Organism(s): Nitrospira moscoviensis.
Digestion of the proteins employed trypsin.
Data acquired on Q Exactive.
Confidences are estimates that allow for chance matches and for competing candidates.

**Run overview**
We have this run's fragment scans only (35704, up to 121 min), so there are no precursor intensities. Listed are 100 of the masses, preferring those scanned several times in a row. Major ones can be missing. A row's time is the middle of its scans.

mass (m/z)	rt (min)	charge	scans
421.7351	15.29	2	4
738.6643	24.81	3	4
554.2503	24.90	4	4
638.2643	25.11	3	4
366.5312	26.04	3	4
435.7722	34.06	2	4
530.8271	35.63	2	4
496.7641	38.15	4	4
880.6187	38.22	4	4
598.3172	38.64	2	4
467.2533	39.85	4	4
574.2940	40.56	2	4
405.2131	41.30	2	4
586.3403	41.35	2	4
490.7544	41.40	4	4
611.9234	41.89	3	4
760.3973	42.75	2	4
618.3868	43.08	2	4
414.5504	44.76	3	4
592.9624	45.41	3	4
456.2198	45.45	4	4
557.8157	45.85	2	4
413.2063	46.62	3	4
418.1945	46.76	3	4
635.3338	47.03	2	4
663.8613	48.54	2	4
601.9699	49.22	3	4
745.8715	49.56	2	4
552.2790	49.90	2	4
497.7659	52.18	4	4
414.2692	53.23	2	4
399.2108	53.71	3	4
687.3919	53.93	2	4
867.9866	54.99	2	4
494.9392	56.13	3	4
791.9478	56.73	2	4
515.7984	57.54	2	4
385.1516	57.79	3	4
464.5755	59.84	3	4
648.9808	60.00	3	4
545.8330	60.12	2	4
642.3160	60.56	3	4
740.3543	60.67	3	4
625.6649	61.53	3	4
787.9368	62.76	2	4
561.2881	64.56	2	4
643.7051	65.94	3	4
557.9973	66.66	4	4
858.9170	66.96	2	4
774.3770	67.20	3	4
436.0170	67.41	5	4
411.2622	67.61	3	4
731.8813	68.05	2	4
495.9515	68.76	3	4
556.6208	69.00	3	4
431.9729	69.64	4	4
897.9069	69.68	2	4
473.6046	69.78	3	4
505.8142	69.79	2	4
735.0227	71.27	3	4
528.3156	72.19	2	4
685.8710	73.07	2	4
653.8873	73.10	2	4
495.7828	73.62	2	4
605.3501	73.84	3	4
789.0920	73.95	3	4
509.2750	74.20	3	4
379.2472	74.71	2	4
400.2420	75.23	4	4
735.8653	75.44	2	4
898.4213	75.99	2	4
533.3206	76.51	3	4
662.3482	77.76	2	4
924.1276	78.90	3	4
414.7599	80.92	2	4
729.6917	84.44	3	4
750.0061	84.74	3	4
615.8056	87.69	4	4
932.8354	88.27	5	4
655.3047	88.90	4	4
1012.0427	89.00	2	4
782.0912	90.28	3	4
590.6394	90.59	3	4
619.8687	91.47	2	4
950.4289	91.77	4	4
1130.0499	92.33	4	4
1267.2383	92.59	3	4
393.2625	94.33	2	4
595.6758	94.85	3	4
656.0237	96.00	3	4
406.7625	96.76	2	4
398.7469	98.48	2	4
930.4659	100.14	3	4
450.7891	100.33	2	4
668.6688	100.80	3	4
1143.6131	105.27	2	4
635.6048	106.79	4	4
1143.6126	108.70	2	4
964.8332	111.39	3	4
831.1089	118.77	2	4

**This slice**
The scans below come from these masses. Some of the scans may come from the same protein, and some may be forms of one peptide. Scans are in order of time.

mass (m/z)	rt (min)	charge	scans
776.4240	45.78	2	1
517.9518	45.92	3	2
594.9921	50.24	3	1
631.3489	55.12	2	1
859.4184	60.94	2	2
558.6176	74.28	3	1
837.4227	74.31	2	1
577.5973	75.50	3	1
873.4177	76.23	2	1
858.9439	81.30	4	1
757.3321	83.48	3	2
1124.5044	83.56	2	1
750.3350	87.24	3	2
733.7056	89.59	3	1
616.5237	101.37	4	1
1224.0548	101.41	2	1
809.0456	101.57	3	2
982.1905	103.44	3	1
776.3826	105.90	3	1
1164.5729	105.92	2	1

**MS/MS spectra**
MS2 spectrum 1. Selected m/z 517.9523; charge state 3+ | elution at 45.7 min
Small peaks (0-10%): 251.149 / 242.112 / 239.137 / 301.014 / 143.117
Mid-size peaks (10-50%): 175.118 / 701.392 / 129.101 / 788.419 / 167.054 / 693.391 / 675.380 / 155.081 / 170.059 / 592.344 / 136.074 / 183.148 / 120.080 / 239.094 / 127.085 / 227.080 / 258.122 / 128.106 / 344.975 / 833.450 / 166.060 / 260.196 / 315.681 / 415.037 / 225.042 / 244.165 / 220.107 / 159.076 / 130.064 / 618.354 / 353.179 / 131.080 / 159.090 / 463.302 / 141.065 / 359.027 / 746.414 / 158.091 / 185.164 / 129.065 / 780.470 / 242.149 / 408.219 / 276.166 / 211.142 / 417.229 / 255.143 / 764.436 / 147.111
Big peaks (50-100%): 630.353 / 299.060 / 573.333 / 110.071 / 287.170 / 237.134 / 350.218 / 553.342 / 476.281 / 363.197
Proposed peptides: {"VHILETASAGPLSTR": "99%"}
From: Sigma-54 dependent transcriptional regulator (NITMOv2_0015, A0A0K2G6I8)
Ion assignments: 175.118 is y1, 276.166 is y2, 363.197 is y3, 476.281 is y4, 573.333 is y5, 287.170 is y5++, 630.353 is y6, 315.681 is y6++, 701.392 is y7, 788.419 is y8, 237.134 is b2, 350.218 is b3, 463.302 is b4, 592.344 is b5, 693.391 is b6, 158.091 is y1-NH3, 675.380 is b6-H2O, 746.414 is b7-H2O, 833.450 is b8-H2O, 417.229 is b8-H2O++, 127.085 is int(GP-CO), 129.065 is int(AG), 131.080 is int(AS-CO), 141.065 is int(AS-H2O), 155.081 is int(GP), 159.076 is int(AS), 183.148 is int(PL-CO), 211.142 is int(PL), 251.149 is int(HI), 110.071 is immonium H

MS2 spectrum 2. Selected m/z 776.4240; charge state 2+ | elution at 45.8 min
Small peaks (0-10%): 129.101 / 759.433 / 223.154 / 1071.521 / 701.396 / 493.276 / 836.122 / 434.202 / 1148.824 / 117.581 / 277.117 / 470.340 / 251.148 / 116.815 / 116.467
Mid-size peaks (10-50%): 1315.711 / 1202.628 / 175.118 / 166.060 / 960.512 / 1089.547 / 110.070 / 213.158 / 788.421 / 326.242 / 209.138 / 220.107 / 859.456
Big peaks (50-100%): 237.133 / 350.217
The same neutral mass as scan 1, in a different charge state and at about the same time. The peaks in common include that scan's b2, b3, y1, y7 and y8.
Proposed peptides: {"VHILETASAGPLSTR": "99%"}
From: Sigma-54 dependent transcriptional regulator (NITMOv2_0015, A0A0K2G6I8)
Ion assignments: 175.118 is y1, 701.396 is y7, 788.421 is y8, 859.456 is y9, 960.512 is y10, 1089.547 is y11, 1202.628 is y12, 1315.711 is y13, 237.133 is b2, 350.217 is b3, 209.138 is a2, 223.154 is int(HI-CO), 251.148 is int(HI), 493.276 is int(HILE), 110.070 is immonium H

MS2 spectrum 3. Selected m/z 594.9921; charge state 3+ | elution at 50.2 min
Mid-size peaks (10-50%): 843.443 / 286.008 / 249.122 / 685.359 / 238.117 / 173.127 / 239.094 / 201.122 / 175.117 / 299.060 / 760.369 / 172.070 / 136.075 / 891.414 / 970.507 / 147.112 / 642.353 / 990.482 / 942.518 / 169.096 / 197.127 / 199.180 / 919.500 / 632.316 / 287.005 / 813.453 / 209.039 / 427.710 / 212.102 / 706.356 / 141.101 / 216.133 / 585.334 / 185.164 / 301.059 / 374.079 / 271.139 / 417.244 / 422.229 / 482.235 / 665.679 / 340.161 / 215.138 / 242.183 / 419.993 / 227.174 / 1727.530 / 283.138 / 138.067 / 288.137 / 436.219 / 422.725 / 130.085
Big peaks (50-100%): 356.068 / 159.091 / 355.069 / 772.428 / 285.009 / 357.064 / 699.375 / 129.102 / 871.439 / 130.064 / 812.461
Proposed peptides: {"ALRETNWVIGGPAGAAAK with an M+1 precursor": "90%"}
From: Sigma-54 dependent transcriptional regulator (NITMOv2_0015, A0A0K2G6I8)
Ion assignments: 147.112 is y1, 417.244 is y5, 585.334 is y7, 642.353 is y8, 699.375 is y9, 812.461 is y10, 685.359 is b6, 871.439 is b7, 436.219 is b7++, 970.507 is b8, 129.102 is y1-H2O, 130.085 is y1-NH3, 201.122 is y2-NH3, 427.710 is b7-NH3++, 843.443 is a7, 212.102 is int(GGP), 271.139 is int(AGAA), 283.138 is int(GGPA), 159.091 is immonium W

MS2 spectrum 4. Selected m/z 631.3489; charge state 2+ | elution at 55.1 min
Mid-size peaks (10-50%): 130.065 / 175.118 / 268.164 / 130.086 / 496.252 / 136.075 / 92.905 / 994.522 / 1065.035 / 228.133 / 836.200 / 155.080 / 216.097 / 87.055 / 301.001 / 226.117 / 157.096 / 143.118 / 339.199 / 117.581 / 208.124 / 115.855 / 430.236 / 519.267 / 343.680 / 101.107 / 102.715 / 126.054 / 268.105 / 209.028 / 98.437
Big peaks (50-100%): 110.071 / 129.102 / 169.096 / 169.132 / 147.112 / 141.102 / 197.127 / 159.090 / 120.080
Proposed peptides: {"APVATVQVWYK": "99%"}
From: Putative Zn-dependent peptidase, M16 family (NITMOv2_4176, A0A0K2GHZ8)
Ion assignments: 147.112 is y1, 496.252 is y3, 994.522 is y8, 169.096 is b2, 268.164 is b3, 339.199 is b4, 129.102 is y1-H2O, 130.086 is y1-NH3, 141.102 is a2, 101.107 is immonium K, 136.075 is immonium Y, 159.090 is immonium W

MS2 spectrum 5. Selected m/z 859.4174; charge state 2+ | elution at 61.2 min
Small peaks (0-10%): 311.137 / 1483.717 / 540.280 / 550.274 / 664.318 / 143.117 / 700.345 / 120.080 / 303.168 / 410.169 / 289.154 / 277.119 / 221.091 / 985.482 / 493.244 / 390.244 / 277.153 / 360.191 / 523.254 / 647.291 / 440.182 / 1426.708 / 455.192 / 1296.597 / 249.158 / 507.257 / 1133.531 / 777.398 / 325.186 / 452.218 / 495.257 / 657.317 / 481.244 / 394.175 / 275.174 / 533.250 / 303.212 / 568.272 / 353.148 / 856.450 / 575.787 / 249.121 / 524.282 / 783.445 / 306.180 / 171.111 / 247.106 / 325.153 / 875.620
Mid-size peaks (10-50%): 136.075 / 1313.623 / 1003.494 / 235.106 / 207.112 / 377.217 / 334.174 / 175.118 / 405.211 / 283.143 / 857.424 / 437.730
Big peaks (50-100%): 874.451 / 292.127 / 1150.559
Proposed peptides: {"AYGLYFEPLNC[Carbamidomethyl]SKR": "99%"}
From: Peroxiredoxin (bcp2, A0A0K2GIB3)
Ion assignments: 175.118 is y1, 303.212 is y2, 390.244 is y3, 550.274 is y4, 664.318 is y5, 777.398 is y6, 874.451 is y7, 437.730 is y7++, 1003.494 is y8, 1150.559 is y9, 575.787 is y9++, 1313.623 is y10, 657.317 is y10++, 1426.708 is y11, 1483.717 is y12, 235.106 is b2, 292.127 is b3, 405.211 is b4, 568.272 is b5, 533.250 is y4-NH3, 647.291 is y5-NH3, 857.424 is y7-NH3, 985.482 is y8-H2O, 493.244 is y8-H2O++, 1133.531 is y9-NH3, 1296.597 is y10-NH3, 207.112 is a2, 377.217 is a4, 540.280 is a5, 143.117 is int(GL-CO), 171.111 is int(GL), 221.091 is int(YG), 249.121 is int(FE-CO), 249.158 is int(LY-CO), 277.119 is int(FE), 277.153 is int(LY), 283.143 is int(YF-CO), 311.137 is int(YF), 325.186 is int(PLN), 334.174 is int(YGL), 440.182 is int(YFE), 481.244 is int(GLYF), 700.345 is int(PLNC[Carbamidomethyl]SK), 120.080 is immonium F, 136.075 is immonium Y

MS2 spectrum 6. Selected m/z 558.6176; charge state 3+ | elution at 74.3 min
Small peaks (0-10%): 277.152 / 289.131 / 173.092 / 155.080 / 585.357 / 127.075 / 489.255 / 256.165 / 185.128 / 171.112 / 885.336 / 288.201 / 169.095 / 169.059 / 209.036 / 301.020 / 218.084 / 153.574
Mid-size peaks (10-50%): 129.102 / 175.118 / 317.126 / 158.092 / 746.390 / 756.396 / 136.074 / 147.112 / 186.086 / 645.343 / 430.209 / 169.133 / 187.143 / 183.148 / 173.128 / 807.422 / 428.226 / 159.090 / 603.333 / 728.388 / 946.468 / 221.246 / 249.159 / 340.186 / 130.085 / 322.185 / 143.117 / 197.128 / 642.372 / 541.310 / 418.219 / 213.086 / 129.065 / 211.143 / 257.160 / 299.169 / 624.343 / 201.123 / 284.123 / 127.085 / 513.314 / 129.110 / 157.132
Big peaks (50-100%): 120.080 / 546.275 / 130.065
Proposed peptides: {"NAMLLGQAETVGAGWR": "99%"}
From: Putative Zn-dependent peptidase, M16 family (NITMOv2_4176, A0A0K2GHZ8)
Ion assignments: 175.118 is y1, 418.219 is y3, 489.255 is y4, 546.275 is y5, 645.343 is y6, 746.390 is y7, 946.468 is y9, 186.086 is b2, 317.126 is b3, 430.209 is b4, 169.059 is b2-NH3, 158.092 is a2, 289.131 is a3, 299.169 is int(LGQ), 159.090 is immonium W

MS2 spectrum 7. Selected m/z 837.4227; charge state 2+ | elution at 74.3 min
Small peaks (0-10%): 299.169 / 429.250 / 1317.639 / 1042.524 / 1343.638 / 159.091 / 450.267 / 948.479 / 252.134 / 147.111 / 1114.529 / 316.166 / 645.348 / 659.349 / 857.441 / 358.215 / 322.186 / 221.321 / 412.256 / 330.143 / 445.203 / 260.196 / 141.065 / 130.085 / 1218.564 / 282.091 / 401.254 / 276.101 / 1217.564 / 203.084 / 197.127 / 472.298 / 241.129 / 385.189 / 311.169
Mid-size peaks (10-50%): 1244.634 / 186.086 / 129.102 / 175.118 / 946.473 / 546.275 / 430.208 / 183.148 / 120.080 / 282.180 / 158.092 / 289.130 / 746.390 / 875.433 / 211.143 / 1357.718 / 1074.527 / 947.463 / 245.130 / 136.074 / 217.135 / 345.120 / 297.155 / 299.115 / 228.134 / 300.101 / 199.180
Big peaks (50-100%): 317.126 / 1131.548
Same neutral mass as scan 6, in a different charge state and at about the same time. Shared peaks include that scan's b2, b3, b4, y1, y5, y6, y7 and y9.
Proposed peptides: {"NAMLLGQAETVGAGWR": "99%"}
From: Putative Zn-dependent peptidase, M16 family (NITMOv2_4176, A0A0K2GHZ8)
Ion assignments: 175.118 is y1, 546.275 is y5, 645.348 is y6, 746.390 is y7, 875.433 is y8, 946.473 is y9, 1074.527 is y10, 1131.548 is y11, 1244.634 is y12, 1357.718 is y13, 186.086 is b2, 317.126 is b3, 430.208 is b4, 1114.529 is y11-NH3, 299.115 is b3-H2O, 300.101 is b3-NH3, 158.092 is a2, 289.130 is a3, 203.084 is int(AM), 217.135 is int(ML-CO), 228.134 is int(VGA), 245.130 is int(ML), 299.169 is int(LGQ), 316.166 is int(AML), 358.215 is int(MLL), 412.256 is int(LLGQ), 429.250 is int(AMLL), 159.091 is immonium W

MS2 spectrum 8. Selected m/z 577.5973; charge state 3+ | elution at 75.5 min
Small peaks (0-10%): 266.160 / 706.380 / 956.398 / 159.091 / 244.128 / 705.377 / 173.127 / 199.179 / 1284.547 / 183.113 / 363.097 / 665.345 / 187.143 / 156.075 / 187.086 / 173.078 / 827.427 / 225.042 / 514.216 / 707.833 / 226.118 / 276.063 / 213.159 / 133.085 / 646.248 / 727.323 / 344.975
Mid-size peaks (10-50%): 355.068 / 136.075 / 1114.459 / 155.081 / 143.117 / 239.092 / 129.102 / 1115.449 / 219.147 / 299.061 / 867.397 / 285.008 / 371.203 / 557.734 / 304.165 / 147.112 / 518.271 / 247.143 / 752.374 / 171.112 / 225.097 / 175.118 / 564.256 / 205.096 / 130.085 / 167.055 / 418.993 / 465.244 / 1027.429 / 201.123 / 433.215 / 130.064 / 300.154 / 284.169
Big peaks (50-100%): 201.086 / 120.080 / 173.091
Proposed peptides: {"AEVFGISC[Carbamidomethyl]DSFFSHK": "99%"}
From: Peroxiredoxin (bcp2, A0A0K2GIB3)
Ion assignments: 147.112 is y1, 284.169 is y2, 371.203 is y3, 518.271 is y4, 665.345 is y5, 752.374 is y6, 867.397 is y7, 1027.429 is y8, 514.216 is y8++, 1114.459 is y9, 557.734 is y9++, 201.086 is b2, 300.154 is b3, 129.102 is y1-H2O, 130.085 is y1-NH3, 266.160 is y2-H2O, 173.091 is a2, 143.117 is int(GI-CO), 171.112 is int(GI), 173.127 is int(IS-CO), 183.113 is int(IS-H2O), 201.123 is int(IS), 205.096 is int(FG), 219.147 is int(VF-CO), 225.097 is int(SH), 247.143 is int(VF), 276.063 is int(C[Carbamidomethyl]D), 304.165 is int(VFG), 363.097 is int(SC[Carbamidomethyl]D), 120.080 is immonium F

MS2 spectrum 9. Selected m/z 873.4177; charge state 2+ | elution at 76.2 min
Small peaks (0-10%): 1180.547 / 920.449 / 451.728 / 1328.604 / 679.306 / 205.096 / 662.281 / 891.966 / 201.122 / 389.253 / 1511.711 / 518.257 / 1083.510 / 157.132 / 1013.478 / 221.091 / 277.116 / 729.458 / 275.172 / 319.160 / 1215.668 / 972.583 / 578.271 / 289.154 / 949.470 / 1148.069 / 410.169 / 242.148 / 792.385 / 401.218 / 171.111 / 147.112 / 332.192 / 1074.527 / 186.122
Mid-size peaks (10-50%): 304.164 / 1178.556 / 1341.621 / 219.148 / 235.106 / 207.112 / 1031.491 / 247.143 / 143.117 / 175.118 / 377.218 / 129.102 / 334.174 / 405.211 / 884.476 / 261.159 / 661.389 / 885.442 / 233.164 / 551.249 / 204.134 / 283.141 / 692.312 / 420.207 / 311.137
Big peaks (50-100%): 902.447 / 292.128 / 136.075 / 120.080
Relative to scan 5, the neutral mass is about 28.00 Da heavier. The peaks in common include scan 5's b2, b3, b4 and y1. Shifted by that mass, divided by the ion's charge: that scan's y4 to 578.271, y5 to 692.312, y7 to 902.447, y7++ to 451.728, y8 to 1031.491.
Proposed peptides: {"AYGLYFEPLNC[Carbamidomethyl]SK[Formyl]R": "85%"}
From: Peroxiredoxin (bcp2, A0A0K2GIB3)
Ion assignments: 175.118 is y1, 578.271 is y4, 692.312 is y5, 902.447 is y7, 451.728 is y7++, 1031.491 is y8, 1178.556 is y9, 1341.621 is y10, 1511.711 is y12, 235.106 is b2, 292.128 is b3, 405.211 is b4, 1328.604 is b11, 401.218 is y3-NH3, 1013.478 is y8-H2O, 207.112 is a2, 377.218 is a4, 143.117 is int(GL-CO), 171.111 is int(GL), 221.091 is int(YG), 277.116 is int(FE), 283.141 is int(YF-CO), 311.137 is int(YF), 334.174 is int(YGL), 120.080 is immonium F, 136.075 is immonium Y

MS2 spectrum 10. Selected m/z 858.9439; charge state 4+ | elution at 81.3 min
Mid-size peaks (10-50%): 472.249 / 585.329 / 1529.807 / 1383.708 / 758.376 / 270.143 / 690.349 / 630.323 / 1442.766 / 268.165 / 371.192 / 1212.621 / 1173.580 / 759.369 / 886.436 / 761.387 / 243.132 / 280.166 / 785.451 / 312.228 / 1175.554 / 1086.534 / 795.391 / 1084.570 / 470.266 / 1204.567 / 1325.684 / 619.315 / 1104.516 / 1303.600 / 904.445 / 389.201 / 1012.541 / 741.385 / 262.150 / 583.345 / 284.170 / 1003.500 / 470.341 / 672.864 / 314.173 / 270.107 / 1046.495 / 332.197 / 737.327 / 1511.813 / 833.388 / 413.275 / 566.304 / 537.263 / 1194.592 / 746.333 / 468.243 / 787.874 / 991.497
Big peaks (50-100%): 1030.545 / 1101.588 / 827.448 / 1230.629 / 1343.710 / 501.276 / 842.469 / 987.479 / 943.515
Proposed peptides: {"VLVTSTVKPDMSEQGETVSVLEASTGTVLSTHK with an M+2 precursor": "90%"}
From: YncE family protein (NITMOv2_1877, A0A0K2GCH2)
Ion assignments: 284.170 is y2, 472.249 is y4, 585.329 is y5, 785.451 is y7, 842.469 is y8, 943.515 is y9, 1030.545 is y10, 1101.588 is y11, 1230.629 is y12, 1343.710 is y13, 1442.766 is y14, 1529.807 is y15, 312.228 is b3, 413.275 is b4, 758.376 is b14++, 1012.541 is y10-H2O, 1084.570 is y11-NH3, 1212.621 is y12-H2O, 1325.684 is y13-H2O, 1511.813 is y15-H2O, 583.345 is b6-H2O, 243.132 is int(LE), 389.201 is int(VTST)

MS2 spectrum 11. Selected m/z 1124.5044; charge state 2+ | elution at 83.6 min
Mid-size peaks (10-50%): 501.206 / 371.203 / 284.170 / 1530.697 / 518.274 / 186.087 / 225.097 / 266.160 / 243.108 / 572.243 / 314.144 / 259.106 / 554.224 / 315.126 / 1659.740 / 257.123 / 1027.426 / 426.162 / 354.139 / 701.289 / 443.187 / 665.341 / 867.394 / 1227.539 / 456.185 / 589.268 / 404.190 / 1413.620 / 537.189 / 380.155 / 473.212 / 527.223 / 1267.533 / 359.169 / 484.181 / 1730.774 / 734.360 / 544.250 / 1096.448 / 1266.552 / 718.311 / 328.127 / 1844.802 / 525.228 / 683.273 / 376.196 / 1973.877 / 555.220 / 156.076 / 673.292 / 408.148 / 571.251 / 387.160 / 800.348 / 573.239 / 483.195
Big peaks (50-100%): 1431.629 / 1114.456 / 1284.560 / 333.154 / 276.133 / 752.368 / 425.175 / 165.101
Compared with scan 8, the neutral mass is about 517.22 Da heavier. Shared peaks include that scan's y2, y3, y4, y5, y6, y7, y8 and y9. Moved by the same mass: scan 8's b2 to 718.311 (b7 here).
Proposed peptides: {"FQGANAEVFGISC[Carbamidomethyl]DSFFSHK": "99%"}
From: Peroxiredoxin (bcp2, A0A0K2GIB3)
Ion assignments: 284.170 is y2, 371.203 is y3, 518.274 is y4, 665.341 is y5, 752.368 is y6, 867.394 is y7, 1027.426 is y8, 1114.456 is y9, 1227.539 is y10, 1284.560 is y11, 1431.629 is y12, 1530.697 is y13, 1659.740 is y14, 1730.774 is y15, 1844.802 is y16, 276.133 is b2, 333.154 is b3, 404.190 is b4, 589.268 is b6, 718.311 is b7, 266.160 is y2-H2O, 734.360 is y6-H2O, 1096.448 is y9-H2O, 1266.552 is y11-H2O, 1267.533 is y11-NH3, 1413.620 is y12-H2O, 259.106 is b2-NH3, 387.160 is b4-NH3, 501.206 is b5-NH3, 572.243 is b6-NH3, 701.289 is b7-NH3, 800.348 is b8-NH3, 376.196 is a4, 186.087 is int(QG), 225.097 is int(SH), 243.108 is int(GAN), 257.123 is int(QGA), 314.144 is int(GANA), 315.126 is int(NAE)

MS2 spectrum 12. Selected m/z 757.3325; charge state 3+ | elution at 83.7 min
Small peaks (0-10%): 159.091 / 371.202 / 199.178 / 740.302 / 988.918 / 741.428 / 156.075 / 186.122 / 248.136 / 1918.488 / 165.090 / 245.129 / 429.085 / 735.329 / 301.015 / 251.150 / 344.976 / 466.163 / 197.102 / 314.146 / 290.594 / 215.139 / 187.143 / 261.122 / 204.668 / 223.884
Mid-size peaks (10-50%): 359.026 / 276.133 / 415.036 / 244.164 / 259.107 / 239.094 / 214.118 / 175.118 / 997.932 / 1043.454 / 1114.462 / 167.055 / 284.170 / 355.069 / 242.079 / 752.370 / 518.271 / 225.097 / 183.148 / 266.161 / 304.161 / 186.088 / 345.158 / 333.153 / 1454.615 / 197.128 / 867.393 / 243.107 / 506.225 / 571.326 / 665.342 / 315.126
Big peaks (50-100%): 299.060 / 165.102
Relative to scan 11, the neutral mass is about 21.98 Da heavier. Shared peaks include scan 11's b3, y2, y3, y4, y5, y6, y7 and y9. Shifted by that mass: that scan's b7 to 740.302.
Proposed peptides: {"FQGANAEVFGISC[Carbamidomethyl]DSFFSHK plus a sodium ion in place of a proton (+21.982 Da), site not determined": "90%"}
From: Peroxiredoxin (bcp2, A0A0K2GIB3)
Ion assignments: 284.170 is y2, 371.202 is y3, 518.271 is y4, 665.342 is y5, 752.370 is y6, 867.393 is y7, 1114.462 is y9, 997.932 is y18++, 276.133 is b2, 333.153 is b3, 740.302 is b7, 1043.454 is b10, 266.161 is y2-H2O, 988.918 is y18-H2O++, 259.107 is b2-NH3, 248.136 is a2, 243.107 is int(GAN), 314.146 is int(GANA)

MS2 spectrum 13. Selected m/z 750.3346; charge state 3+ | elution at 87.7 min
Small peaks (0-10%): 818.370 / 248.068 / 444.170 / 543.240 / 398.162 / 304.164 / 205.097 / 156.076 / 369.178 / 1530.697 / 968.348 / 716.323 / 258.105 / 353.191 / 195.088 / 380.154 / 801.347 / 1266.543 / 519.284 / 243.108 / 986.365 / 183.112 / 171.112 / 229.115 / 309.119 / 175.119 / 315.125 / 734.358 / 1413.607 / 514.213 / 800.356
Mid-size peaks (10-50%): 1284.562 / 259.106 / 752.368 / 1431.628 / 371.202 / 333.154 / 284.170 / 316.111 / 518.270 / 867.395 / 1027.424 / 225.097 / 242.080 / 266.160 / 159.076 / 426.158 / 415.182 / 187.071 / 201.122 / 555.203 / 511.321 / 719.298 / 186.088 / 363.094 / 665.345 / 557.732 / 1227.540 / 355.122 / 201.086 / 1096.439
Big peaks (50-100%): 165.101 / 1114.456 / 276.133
Relative to scan 11, this peptide measures about 0.99 Da heavier. The peaks in common include that scan's y6, y7, y8, y9, y10, y11, y12 and y13. Shifted by that mass: that scan's b7 to 719.298.
Proposed peptides: {"FQGAN[Deamidated]AEVFGISC[Carbamidomethyl]DSFFSHK": "95%"}
From: Peroxiredoxin (bcp2, A0A0K2GIB3)
Ion assignments: 284.170 is y2, 371.202 is y3, 518.270 is y4, 752.368 is y6, 867.395 is y7, 1027.424 is y8, 514.213 is y8++, 1114.456 is y9, 557.732 is y9++, 1227.540 is y10, 1284.562 is y11, 1431.628 is y12, 716.323 is y12++, 1530.697 is y13, 276.133 is b2, 333.154 is b3, 719.298 is b7, 818.370 is b8, 266.160 is y2-H2O, 353.191 is y3-H2O, 734.358 is y6-H2O, 1096.439 is y9-H2O, 1266.543 is y11-H2O, 1413.607 is y12-H2O, 259.106 is b2-NH3, 800.356 is b8-H2O, 159.076 is int(AN[Deamidated]-CO), 171.112 is int(GI), 183.112 is int(IS-H2O), 186.088 is int(QG), 187.071 is int(AN[Deamidated]), 201.086 is int(AE), 201.122 is int(IS), 205.097 is int(FG), 225.097 is int(SH), 229.115 is int(EV), 248.068 is int(SC[Carbamidomethyl]), 258.105 is int(AN[Deamidated]A), 304.164 is int(VFG), 316.111 is int(N[Deamidated]AE), 363.094 is int(SC[Carbamidomethyl]D), 415.182 is int(N[Deamidated]AEV)

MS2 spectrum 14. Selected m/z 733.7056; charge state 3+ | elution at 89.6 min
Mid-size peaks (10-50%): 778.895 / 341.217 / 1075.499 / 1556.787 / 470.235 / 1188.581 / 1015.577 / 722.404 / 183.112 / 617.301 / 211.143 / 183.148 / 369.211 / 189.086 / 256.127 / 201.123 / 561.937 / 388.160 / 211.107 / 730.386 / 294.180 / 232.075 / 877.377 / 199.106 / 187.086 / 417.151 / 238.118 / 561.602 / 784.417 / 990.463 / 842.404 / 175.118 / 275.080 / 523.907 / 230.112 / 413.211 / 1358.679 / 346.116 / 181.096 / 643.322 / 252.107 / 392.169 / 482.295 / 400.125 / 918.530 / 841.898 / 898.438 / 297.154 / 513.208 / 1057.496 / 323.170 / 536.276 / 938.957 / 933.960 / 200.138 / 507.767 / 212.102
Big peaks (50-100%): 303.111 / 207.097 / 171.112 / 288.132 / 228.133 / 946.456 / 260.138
Proposed peptides: {"LNC[Carbamidomethyl]AAIPTGLLESELFGHEK": "99%"}
From: Sigma-54 dependent transcriptional regulator (NITMOv2_0015, A0A0K2G6I8)
Ion assignments: 413.211 is y3, 470.235 is y4, 617.301 is y5, 730.386 is y6, 946.456 is y8, 1075.499 is y9, 1188.581 is y10, 1358.679 is y12, 1556.787 is y14, 778.895 is y14++, 228.133 is b2, 388.160 is b3, 643.322 is b6, 898.438 is b9, 842.404 is y7-NH3, 1057.496 is y9-H2O, 211.107 is b2-NH3, 513.208 is b5-NH3, 200.138 is a2, 238.118 is int(PTG-H2O), 256.127 is int(PTG), 303.111 is int(C[Carbamidomethyl]AA), 346.116 is int(NC[Carbamidomethyl]A), 369.211 is int(IPTG), 417.151 is int(NC[Carbamidomethyl]AA), 482.295 is int(PTGLL)

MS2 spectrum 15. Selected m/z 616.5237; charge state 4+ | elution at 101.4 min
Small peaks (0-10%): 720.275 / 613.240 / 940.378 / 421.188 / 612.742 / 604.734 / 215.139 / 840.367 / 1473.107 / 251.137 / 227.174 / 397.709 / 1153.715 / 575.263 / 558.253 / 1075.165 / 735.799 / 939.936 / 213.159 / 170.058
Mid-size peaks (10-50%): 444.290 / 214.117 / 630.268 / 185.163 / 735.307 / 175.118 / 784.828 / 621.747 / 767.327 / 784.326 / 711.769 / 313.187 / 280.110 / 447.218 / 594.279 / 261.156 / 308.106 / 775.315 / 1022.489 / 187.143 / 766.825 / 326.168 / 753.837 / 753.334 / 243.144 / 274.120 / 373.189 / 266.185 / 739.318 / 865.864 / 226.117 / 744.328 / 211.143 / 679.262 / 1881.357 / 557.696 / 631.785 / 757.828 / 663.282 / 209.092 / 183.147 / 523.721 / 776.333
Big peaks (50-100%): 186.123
Proposed peptides: {"NVVLC[Carbamidomethyl]FYPLDWSPVC[Carbamidomethyl]QGENK with a potassium ion in place of a proton (+37.956 Da) (unlocalised)": "40%"}
From: Peroxiredoxin (bcp2, A0A0K2GIB3), if the peptide is right
Ion assignments: 261.156 is y2, 447.218 is y4, 735.307 is y6, 679.262 is y11++, 735.799 is y12++, 784.326 is y13++, 865.864 is y14++, 214.117 is b2, 313.187 is b3, 243.144 is y2-H2O, 558.253 is y5-NH3, 775.315 is y13-H2O++, 186.123 is a2, 373.189 is int(VLC[Carbamidomethyl]), 421.188 is int(LC[Carbamidomethyl]F), 784.828 is y13++ 13C

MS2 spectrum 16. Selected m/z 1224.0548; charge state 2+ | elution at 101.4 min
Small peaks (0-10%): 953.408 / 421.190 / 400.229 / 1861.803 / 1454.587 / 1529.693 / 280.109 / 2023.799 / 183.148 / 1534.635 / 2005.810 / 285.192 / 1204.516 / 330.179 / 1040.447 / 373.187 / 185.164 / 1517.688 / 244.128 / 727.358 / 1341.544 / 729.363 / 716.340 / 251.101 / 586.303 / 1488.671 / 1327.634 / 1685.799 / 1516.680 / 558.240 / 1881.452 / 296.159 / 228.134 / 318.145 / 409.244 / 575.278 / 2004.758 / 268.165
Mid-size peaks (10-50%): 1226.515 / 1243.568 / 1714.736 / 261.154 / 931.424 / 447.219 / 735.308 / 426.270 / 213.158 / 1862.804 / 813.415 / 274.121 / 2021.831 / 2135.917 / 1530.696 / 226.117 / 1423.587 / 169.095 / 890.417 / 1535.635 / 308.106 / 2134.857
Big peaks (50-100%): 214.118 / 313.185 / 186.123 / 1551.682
Proposed peptides: {"NVVLC[Carbamidomethyl]FYPLDWSPVC[Carbamidomethyl]QGENK plus a sodium ion in place of a proton (+21.982 Da), site not determined": "90%"}
From: Peroxiredoxin (bcp2, A0A0K2GIB3)
Ion assignments: 261.154 is y2, 447.219 is y4, 575.278 is y5, 735.308 is y6, 931.424 is y8, 1341.544 is y11, 1551.682 is y13, 1714.736 is y14, 1861.803 is y15, 2021.831 is y16, 214.118 is b2, 313.185 is b3, 426.270 is b4, 586.303 is b5, 1243.568 is b10, 1516.680 is b12, 244.128 is y2-NH3, 1534.635 is y13-NH3, 296.159 is b3-NH3, 409.244 is b4-NH3, 716.340 is b6-NH3, 186.123 is a2, 285.192 is a3, 185.164 is int(VL-CO), 213.158 is int(VL), 251.101 is int(LD[Cation:Na]), 274.121 is int(LC[Carbamidomethyl]), 280.109 is int(C[Carbamidomethyl]F-CO), 308.106 is int(C[Carbamidomethyl]F), 373.187 is int(VLC[Carbamidomethyl]), 421.190 is int(LC[Carbamidomethyl]F), 1517.688 is b12 13C, 1535.635 is y13-NH3 13C, 1862.804 is y15 13C

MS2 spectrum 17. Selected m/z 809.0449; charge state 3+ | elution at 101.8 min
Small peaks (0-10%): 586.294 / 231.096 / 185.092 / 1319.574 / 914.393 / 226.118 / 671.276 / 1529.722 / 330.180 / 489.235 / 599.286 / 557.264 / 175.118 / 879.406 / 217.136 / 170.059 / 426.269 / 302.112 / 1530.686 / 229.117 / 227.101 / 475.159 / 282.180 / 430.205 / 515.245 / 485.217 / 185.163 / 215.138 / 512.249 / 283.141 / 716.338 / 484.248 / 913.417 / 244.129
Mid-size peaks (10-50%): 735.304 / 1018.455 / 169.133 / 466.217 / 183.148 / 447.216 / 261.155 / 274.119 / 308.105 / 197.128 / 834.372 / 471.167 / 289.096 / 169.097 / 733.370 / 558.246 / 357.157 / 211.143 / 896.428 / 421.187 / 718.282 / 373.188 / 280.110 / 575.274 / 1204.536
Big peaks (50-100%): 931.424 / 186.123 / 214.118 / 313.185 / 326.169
Against scan 16, this peptide measures about 21.98 Da lighter. The peaks in common include that scan's b3, b4, b5, y2, y4, y5, y6 and y8.
Proposed peptides: {"NVVLC[Carbamidomethyl]FYPLDWSPVC[Carbamidomethyl]QGENK": "99%"}
From: Peroxiredoxin (bcp2, A0A0K2GIB3)
Ion assignments: 261.155 is y2, 447.216 is y4, 575.274 is y5, 735.304 is y6, 834.372 is y7, 931.424 is y8, 466.217 is y8++, 1018.455 is y9, 1204.536 is y10, 214.118 is b2, 313.185 is b3, 426.269 is b4, 586.294 is b5, 733.370 is b6, 896.428 is b7, 244.129 is y2-NH3, 557.264 is y5-H2O, 558.246 is y5-NH3, 718.282 is y6-NH3, 913.417 is y8-H2O, 914.393 is y8-NH3, 716.338 is b6-NH3, 879.406 is b7-NH3, 186.123 is a2, 169.133 is int(PV-CO), 183.148 is int(PL-CO), 185.092 is int(SP), 197.128 is int(PV), 211.143 is int(PL), 229.117 is int(LD), 274.119 is int(LC[Carbamidomethyl]), 280.110 is int(C[Carbamidomethyl]F-CO), 289.096 is int(C[Carbamidomethyl]Q), 302.112 is int(DW), 308.105 is int(C[Carbamidomethyl]F), 326.169 is int(PLD), 357.157 is int(PVC[Carbamidomethyl]), 373.188 is int(VLC[Carbamidomethyl]), 421.187 is int(LC[Carbamidomethyl]F), 471.167 is int(C[Carbamidomethyl]FY), 475.159 is int(C[Carbamidomethyl]QGE), 485.217 is int(PVC[Carbamidomethyl]Q), 489.235 is int(YPLD), 512.249 is int(PLDW), 671.276 is int(PVC[Carbamidomethyl]QGE)

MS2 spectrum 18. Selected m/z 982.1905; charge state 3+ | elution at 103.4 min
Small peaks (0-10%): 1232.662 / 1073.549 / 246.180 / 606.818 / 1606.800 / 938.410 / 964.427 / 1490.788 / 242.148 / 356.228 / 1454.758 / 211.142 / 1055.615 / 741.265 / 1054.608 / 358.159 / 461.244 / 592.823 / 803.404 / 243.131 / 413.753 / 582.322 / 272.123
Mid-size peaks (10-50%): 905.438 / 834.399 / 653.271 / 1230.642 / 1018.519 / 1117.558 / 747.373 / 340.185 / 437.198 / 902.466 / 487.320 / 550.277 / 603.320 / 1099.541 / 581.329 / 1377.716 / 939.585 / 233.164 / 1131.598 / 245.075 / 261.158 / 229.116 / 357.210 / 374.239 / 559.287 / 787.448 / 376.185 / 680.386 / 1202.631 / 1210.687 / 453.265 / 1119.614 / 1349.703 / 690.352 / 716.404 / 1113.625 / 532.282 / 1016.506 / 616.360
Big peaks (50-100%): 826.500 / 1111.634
Proposed peptides: {"IGRFELADGGTLFLDEVGDIPLELQVK": "99%"}
From: Sigma-54 dependent transcriptional regulator (NITMOv2_0015, A0A0K2G6I8)
Ion assignments: 246.180 is y2, 374.239 is y3, 487.320 is y4, 616.360 is y5, 826.500 is y7, 413.753 is y7++, 939.585 is y8, 1054.608 is y9, 1111.634 is y10, 1210.687 is y11, 1454.758 is y13, 603.320 is b5, 716.404 is b6, 787.448 is b7, 902.466 is b8, 1016.506 is b10, 1117.558 is b11, 559.287 is b11++, 1230.642 is b12, 1377.716 is b13, 1490.788 is b14, 803.404 is b15++, 357.210 is y3-NH3, 356.228 is y6-H2O++, 1099.541 is b11-H2O, 550.277 is b11-H2O++, 606.818 is b12-H2O++, 211.142 is int(IP), 229.116 is int(LD), 233.164 is int(LF-CO), 242.148 is int(LQ), 243.131 is int(EL), 245.075 is int(DE), 261.158 is int(LF), 272.123 is int(VGD), 340.185 is int(PLE), 358.159 is int(LDE), 376.185 is int(FLD), 453.265 is int(IPLE), 581.329 is int(PLELQ), 1055.615 is y9 13C

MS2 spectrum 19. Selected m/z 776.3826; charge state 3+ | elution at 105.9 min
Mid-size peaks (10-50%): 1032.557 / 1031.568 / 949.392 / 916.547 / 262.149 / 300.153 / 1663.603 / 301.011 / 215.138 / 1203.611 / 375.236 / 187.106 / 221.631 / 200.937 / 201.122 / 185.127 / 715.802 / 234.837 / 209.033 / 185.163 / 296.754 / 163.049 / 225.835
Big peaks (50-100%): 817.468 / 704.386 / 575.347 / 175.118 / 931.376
Proposed peptides: {"VPNYASDDSYALDVLESILSR": "90%"}
From: Putative Zn-dependent peptidase, M16 family (NITMOv2_4176, A0A0K2GHZ8)
Ion assignments: 175.118 is y1, 262.149 is y2, 375.236 is y3, 575.347 is y5, 704.386 is y6, 817.468 is y7, 916.547 is y8, 1031.568 is y9, 949.392 is b9, 931.376 is b9-H2O, 185.127 is int(AL), 201.122 is int(SI), 300.153 is int(ALD)

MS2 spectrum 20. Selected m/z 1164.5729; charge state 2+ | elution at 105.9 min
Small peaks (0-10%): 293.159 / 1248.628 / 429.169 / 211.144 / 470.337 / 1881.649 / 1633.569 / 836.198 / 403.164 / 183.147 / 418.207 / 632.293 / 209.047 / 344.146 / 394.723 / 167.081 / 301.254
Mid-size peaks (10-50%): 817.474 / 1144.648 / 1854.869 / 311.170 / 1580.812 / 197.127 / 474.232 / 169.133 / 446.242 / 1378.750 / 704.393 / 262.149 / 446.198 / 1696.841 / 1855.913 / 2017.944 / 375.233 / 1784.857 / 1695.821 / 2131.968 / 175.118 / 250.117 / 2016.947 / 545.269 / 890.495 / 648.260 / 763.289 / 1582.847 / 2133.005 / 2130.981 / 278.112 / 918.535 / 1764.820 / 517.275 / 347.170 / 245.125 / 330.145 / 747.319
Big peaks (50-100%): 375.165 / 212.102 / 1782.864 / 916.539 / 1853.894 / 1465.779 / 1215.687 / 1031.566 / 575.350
Proposed peptides: {"VPNYASDDSYALDVLESILSR with an M+1 precursor": "99%"}
From: Putative Zn-dependent peptidase, M16 family (NITMOv2_4176, A0A0K2GHZ8)
Ion assignments: 175.118 is y1, 262.149 is y2, 375.233 is y3, 575.350 is y5, 704.393 is y6, 817.474 is y7, 916.539 is y8, 1031.566 is y9, 1144.648 is y10, 1215.687 is y11, 1378.750 is y12, 1465.779 is y13, 1580.812 is y14, 1695.821 is y15, 1782.864 is y16, 1853.894 is y17, 2016.947 is y18, 2130.981 is y19, 197.127 is b2, 311.170 is b3, 474.232 is b4, 545.269 is b5, 632.293 is b6, 747.319 is b7, 245.125 is y2-NH3, 293.159 is b3-H2O, 169.133 is a2, 517.275 is a5, 212.102 is int(PN), 250.117 is int(NY-CO), 278.112 is int(NY), 375.165 is int(PNY), 446.198 is int(PNYA), 648.260 is int(PNYASD), 2017.944 is y18 13C, 2131.968 is y19 13C

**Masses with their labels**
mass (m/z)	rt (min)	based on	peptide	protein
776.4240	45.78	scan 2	VHILETASAGPLSTR	Sigma-54 dependent transcriptional regulator (A0A0K2G6I8)
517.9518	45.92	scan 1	VHILETASAGPLSTR	Sigma-54 dependent transcriptional regulator (A0A0K2G6I8)
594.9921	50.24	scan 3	ALRETNWVIGGPAGAAAK with an M+1 precursor	Sigma-54 dependent transcriptional regulator (A0A0K2G6I8)
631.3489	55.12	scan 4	APVATVQVWYK	Putative Zn-dependent peptidase, M16 family (A0A0K2GHZ8)
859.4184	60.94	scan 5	AYGLYFEPLNC[Carbamidomethyl]SKR	bcp2
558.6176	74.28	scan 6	NAMLLGQAETVGAGWR	Putative Zn-dependent peptidase, M16 family (A0A0K2GHZ8)
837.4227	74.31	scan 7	NAMLLGQAETVGAGWR	Putative Zn-dependent peptidase, M16 family (A0A0K2GHZ8)
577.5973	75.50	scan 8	AEVFGISC[Carbamidomethyl]DSFFSHK	bcp2
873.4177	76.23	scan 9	AYGLYFEPLNC[Carbamidomethyl]SK[Formyl]R	bcp2
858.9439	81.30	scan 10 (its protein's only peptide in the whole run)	VLVTSTVKPDMSEQGETVSVLEASTGTVLSTHK with an M+2 precursor	YncE family protein (A0A0K2GCH2) (rests on one peptide)
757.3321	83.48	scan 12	FQGANAEVFGISC[Carbamidomethyl]DSFFSHK and a sodium ion in place of a proton (+21.982 Da), position not fixed by the fragments	bcp2
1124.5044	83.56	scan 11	FQGANAEVFGISC[Carbamidomethyl]DSFFSHK	bcp2
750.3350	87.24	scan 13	FQGAN[Deamidated]AEVFGISC[Carbamidomethyl]DSFFSHK	bcp2
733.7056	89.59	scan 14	LNC[Carbamidomethyl]AAIPTGLLESELFGHEK	Sigma-54 dependent transcriptional regulator (A0A0K2G6I8)
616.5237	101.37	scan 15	NVVLC[Carbamidomethyl]FYPLDWSPVC[Carbamidomethyl]QGENK plus a potassium ion in place of a proton (+37.956 Da), site not determined (only a guess)	bcp2, if the peptide is right
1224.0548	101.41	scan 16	NVVLC[Carbamidomethyl]FYPLDWSPVC[Carbamidomethyl]QGENK with a sodium ion in place of a proton (+21.982 Da) (unlocalised)	bcp2
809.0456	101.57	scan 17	NVVLC[Carbamidomethyl]FYPLDWSPVC[Carbamidomethyl]QGENK	bcp2
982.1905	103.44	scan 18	IGRFELADGGTLFLDEVGDIPLELQVK	Sigma-54 dependent transcriptional regulator (A0A0K2G6I8)
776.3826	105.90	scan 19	VPNYASDDSYALDVLESILSR	Putative Zn-dependent peptidase, M16 family (A0A0K2GHZ8)
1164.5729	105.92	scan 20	VPNYASDDSYALDVLESILSR with an M+1 precursor	Putative Zn-dependent peptidase, M16 family (A0A0K2GHZ8)

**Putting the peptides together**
- Scans 1, 2, 3, 14 and 18: 4 peptides of Sigma-54 dependent transcriptional regulator (NITMOv2_0015, A0A0K2G6I8). These scans cover residues 88-102, 464-483, 494-520 and 680-697 of its 718 residues.
- Scans 4, 6, 7, 19 and 20: 3 peptides of Putative Zn-dependent peptidase, M16 family (NITMOv2_4176, A0A0K2GHZ8). These scans cover residues 51-61, 278-298 and 389-404 of its 459 residues.
- Scans 5, 8, 9, 11, 12, 13, 16 and 17: 4 peptides of Peroxiredoxin (bcp2, A0A0K2GIB3). These scans cover residues 37-56, 65-84 and 107-120 of its 156 residues. Scan 15 may belong here too.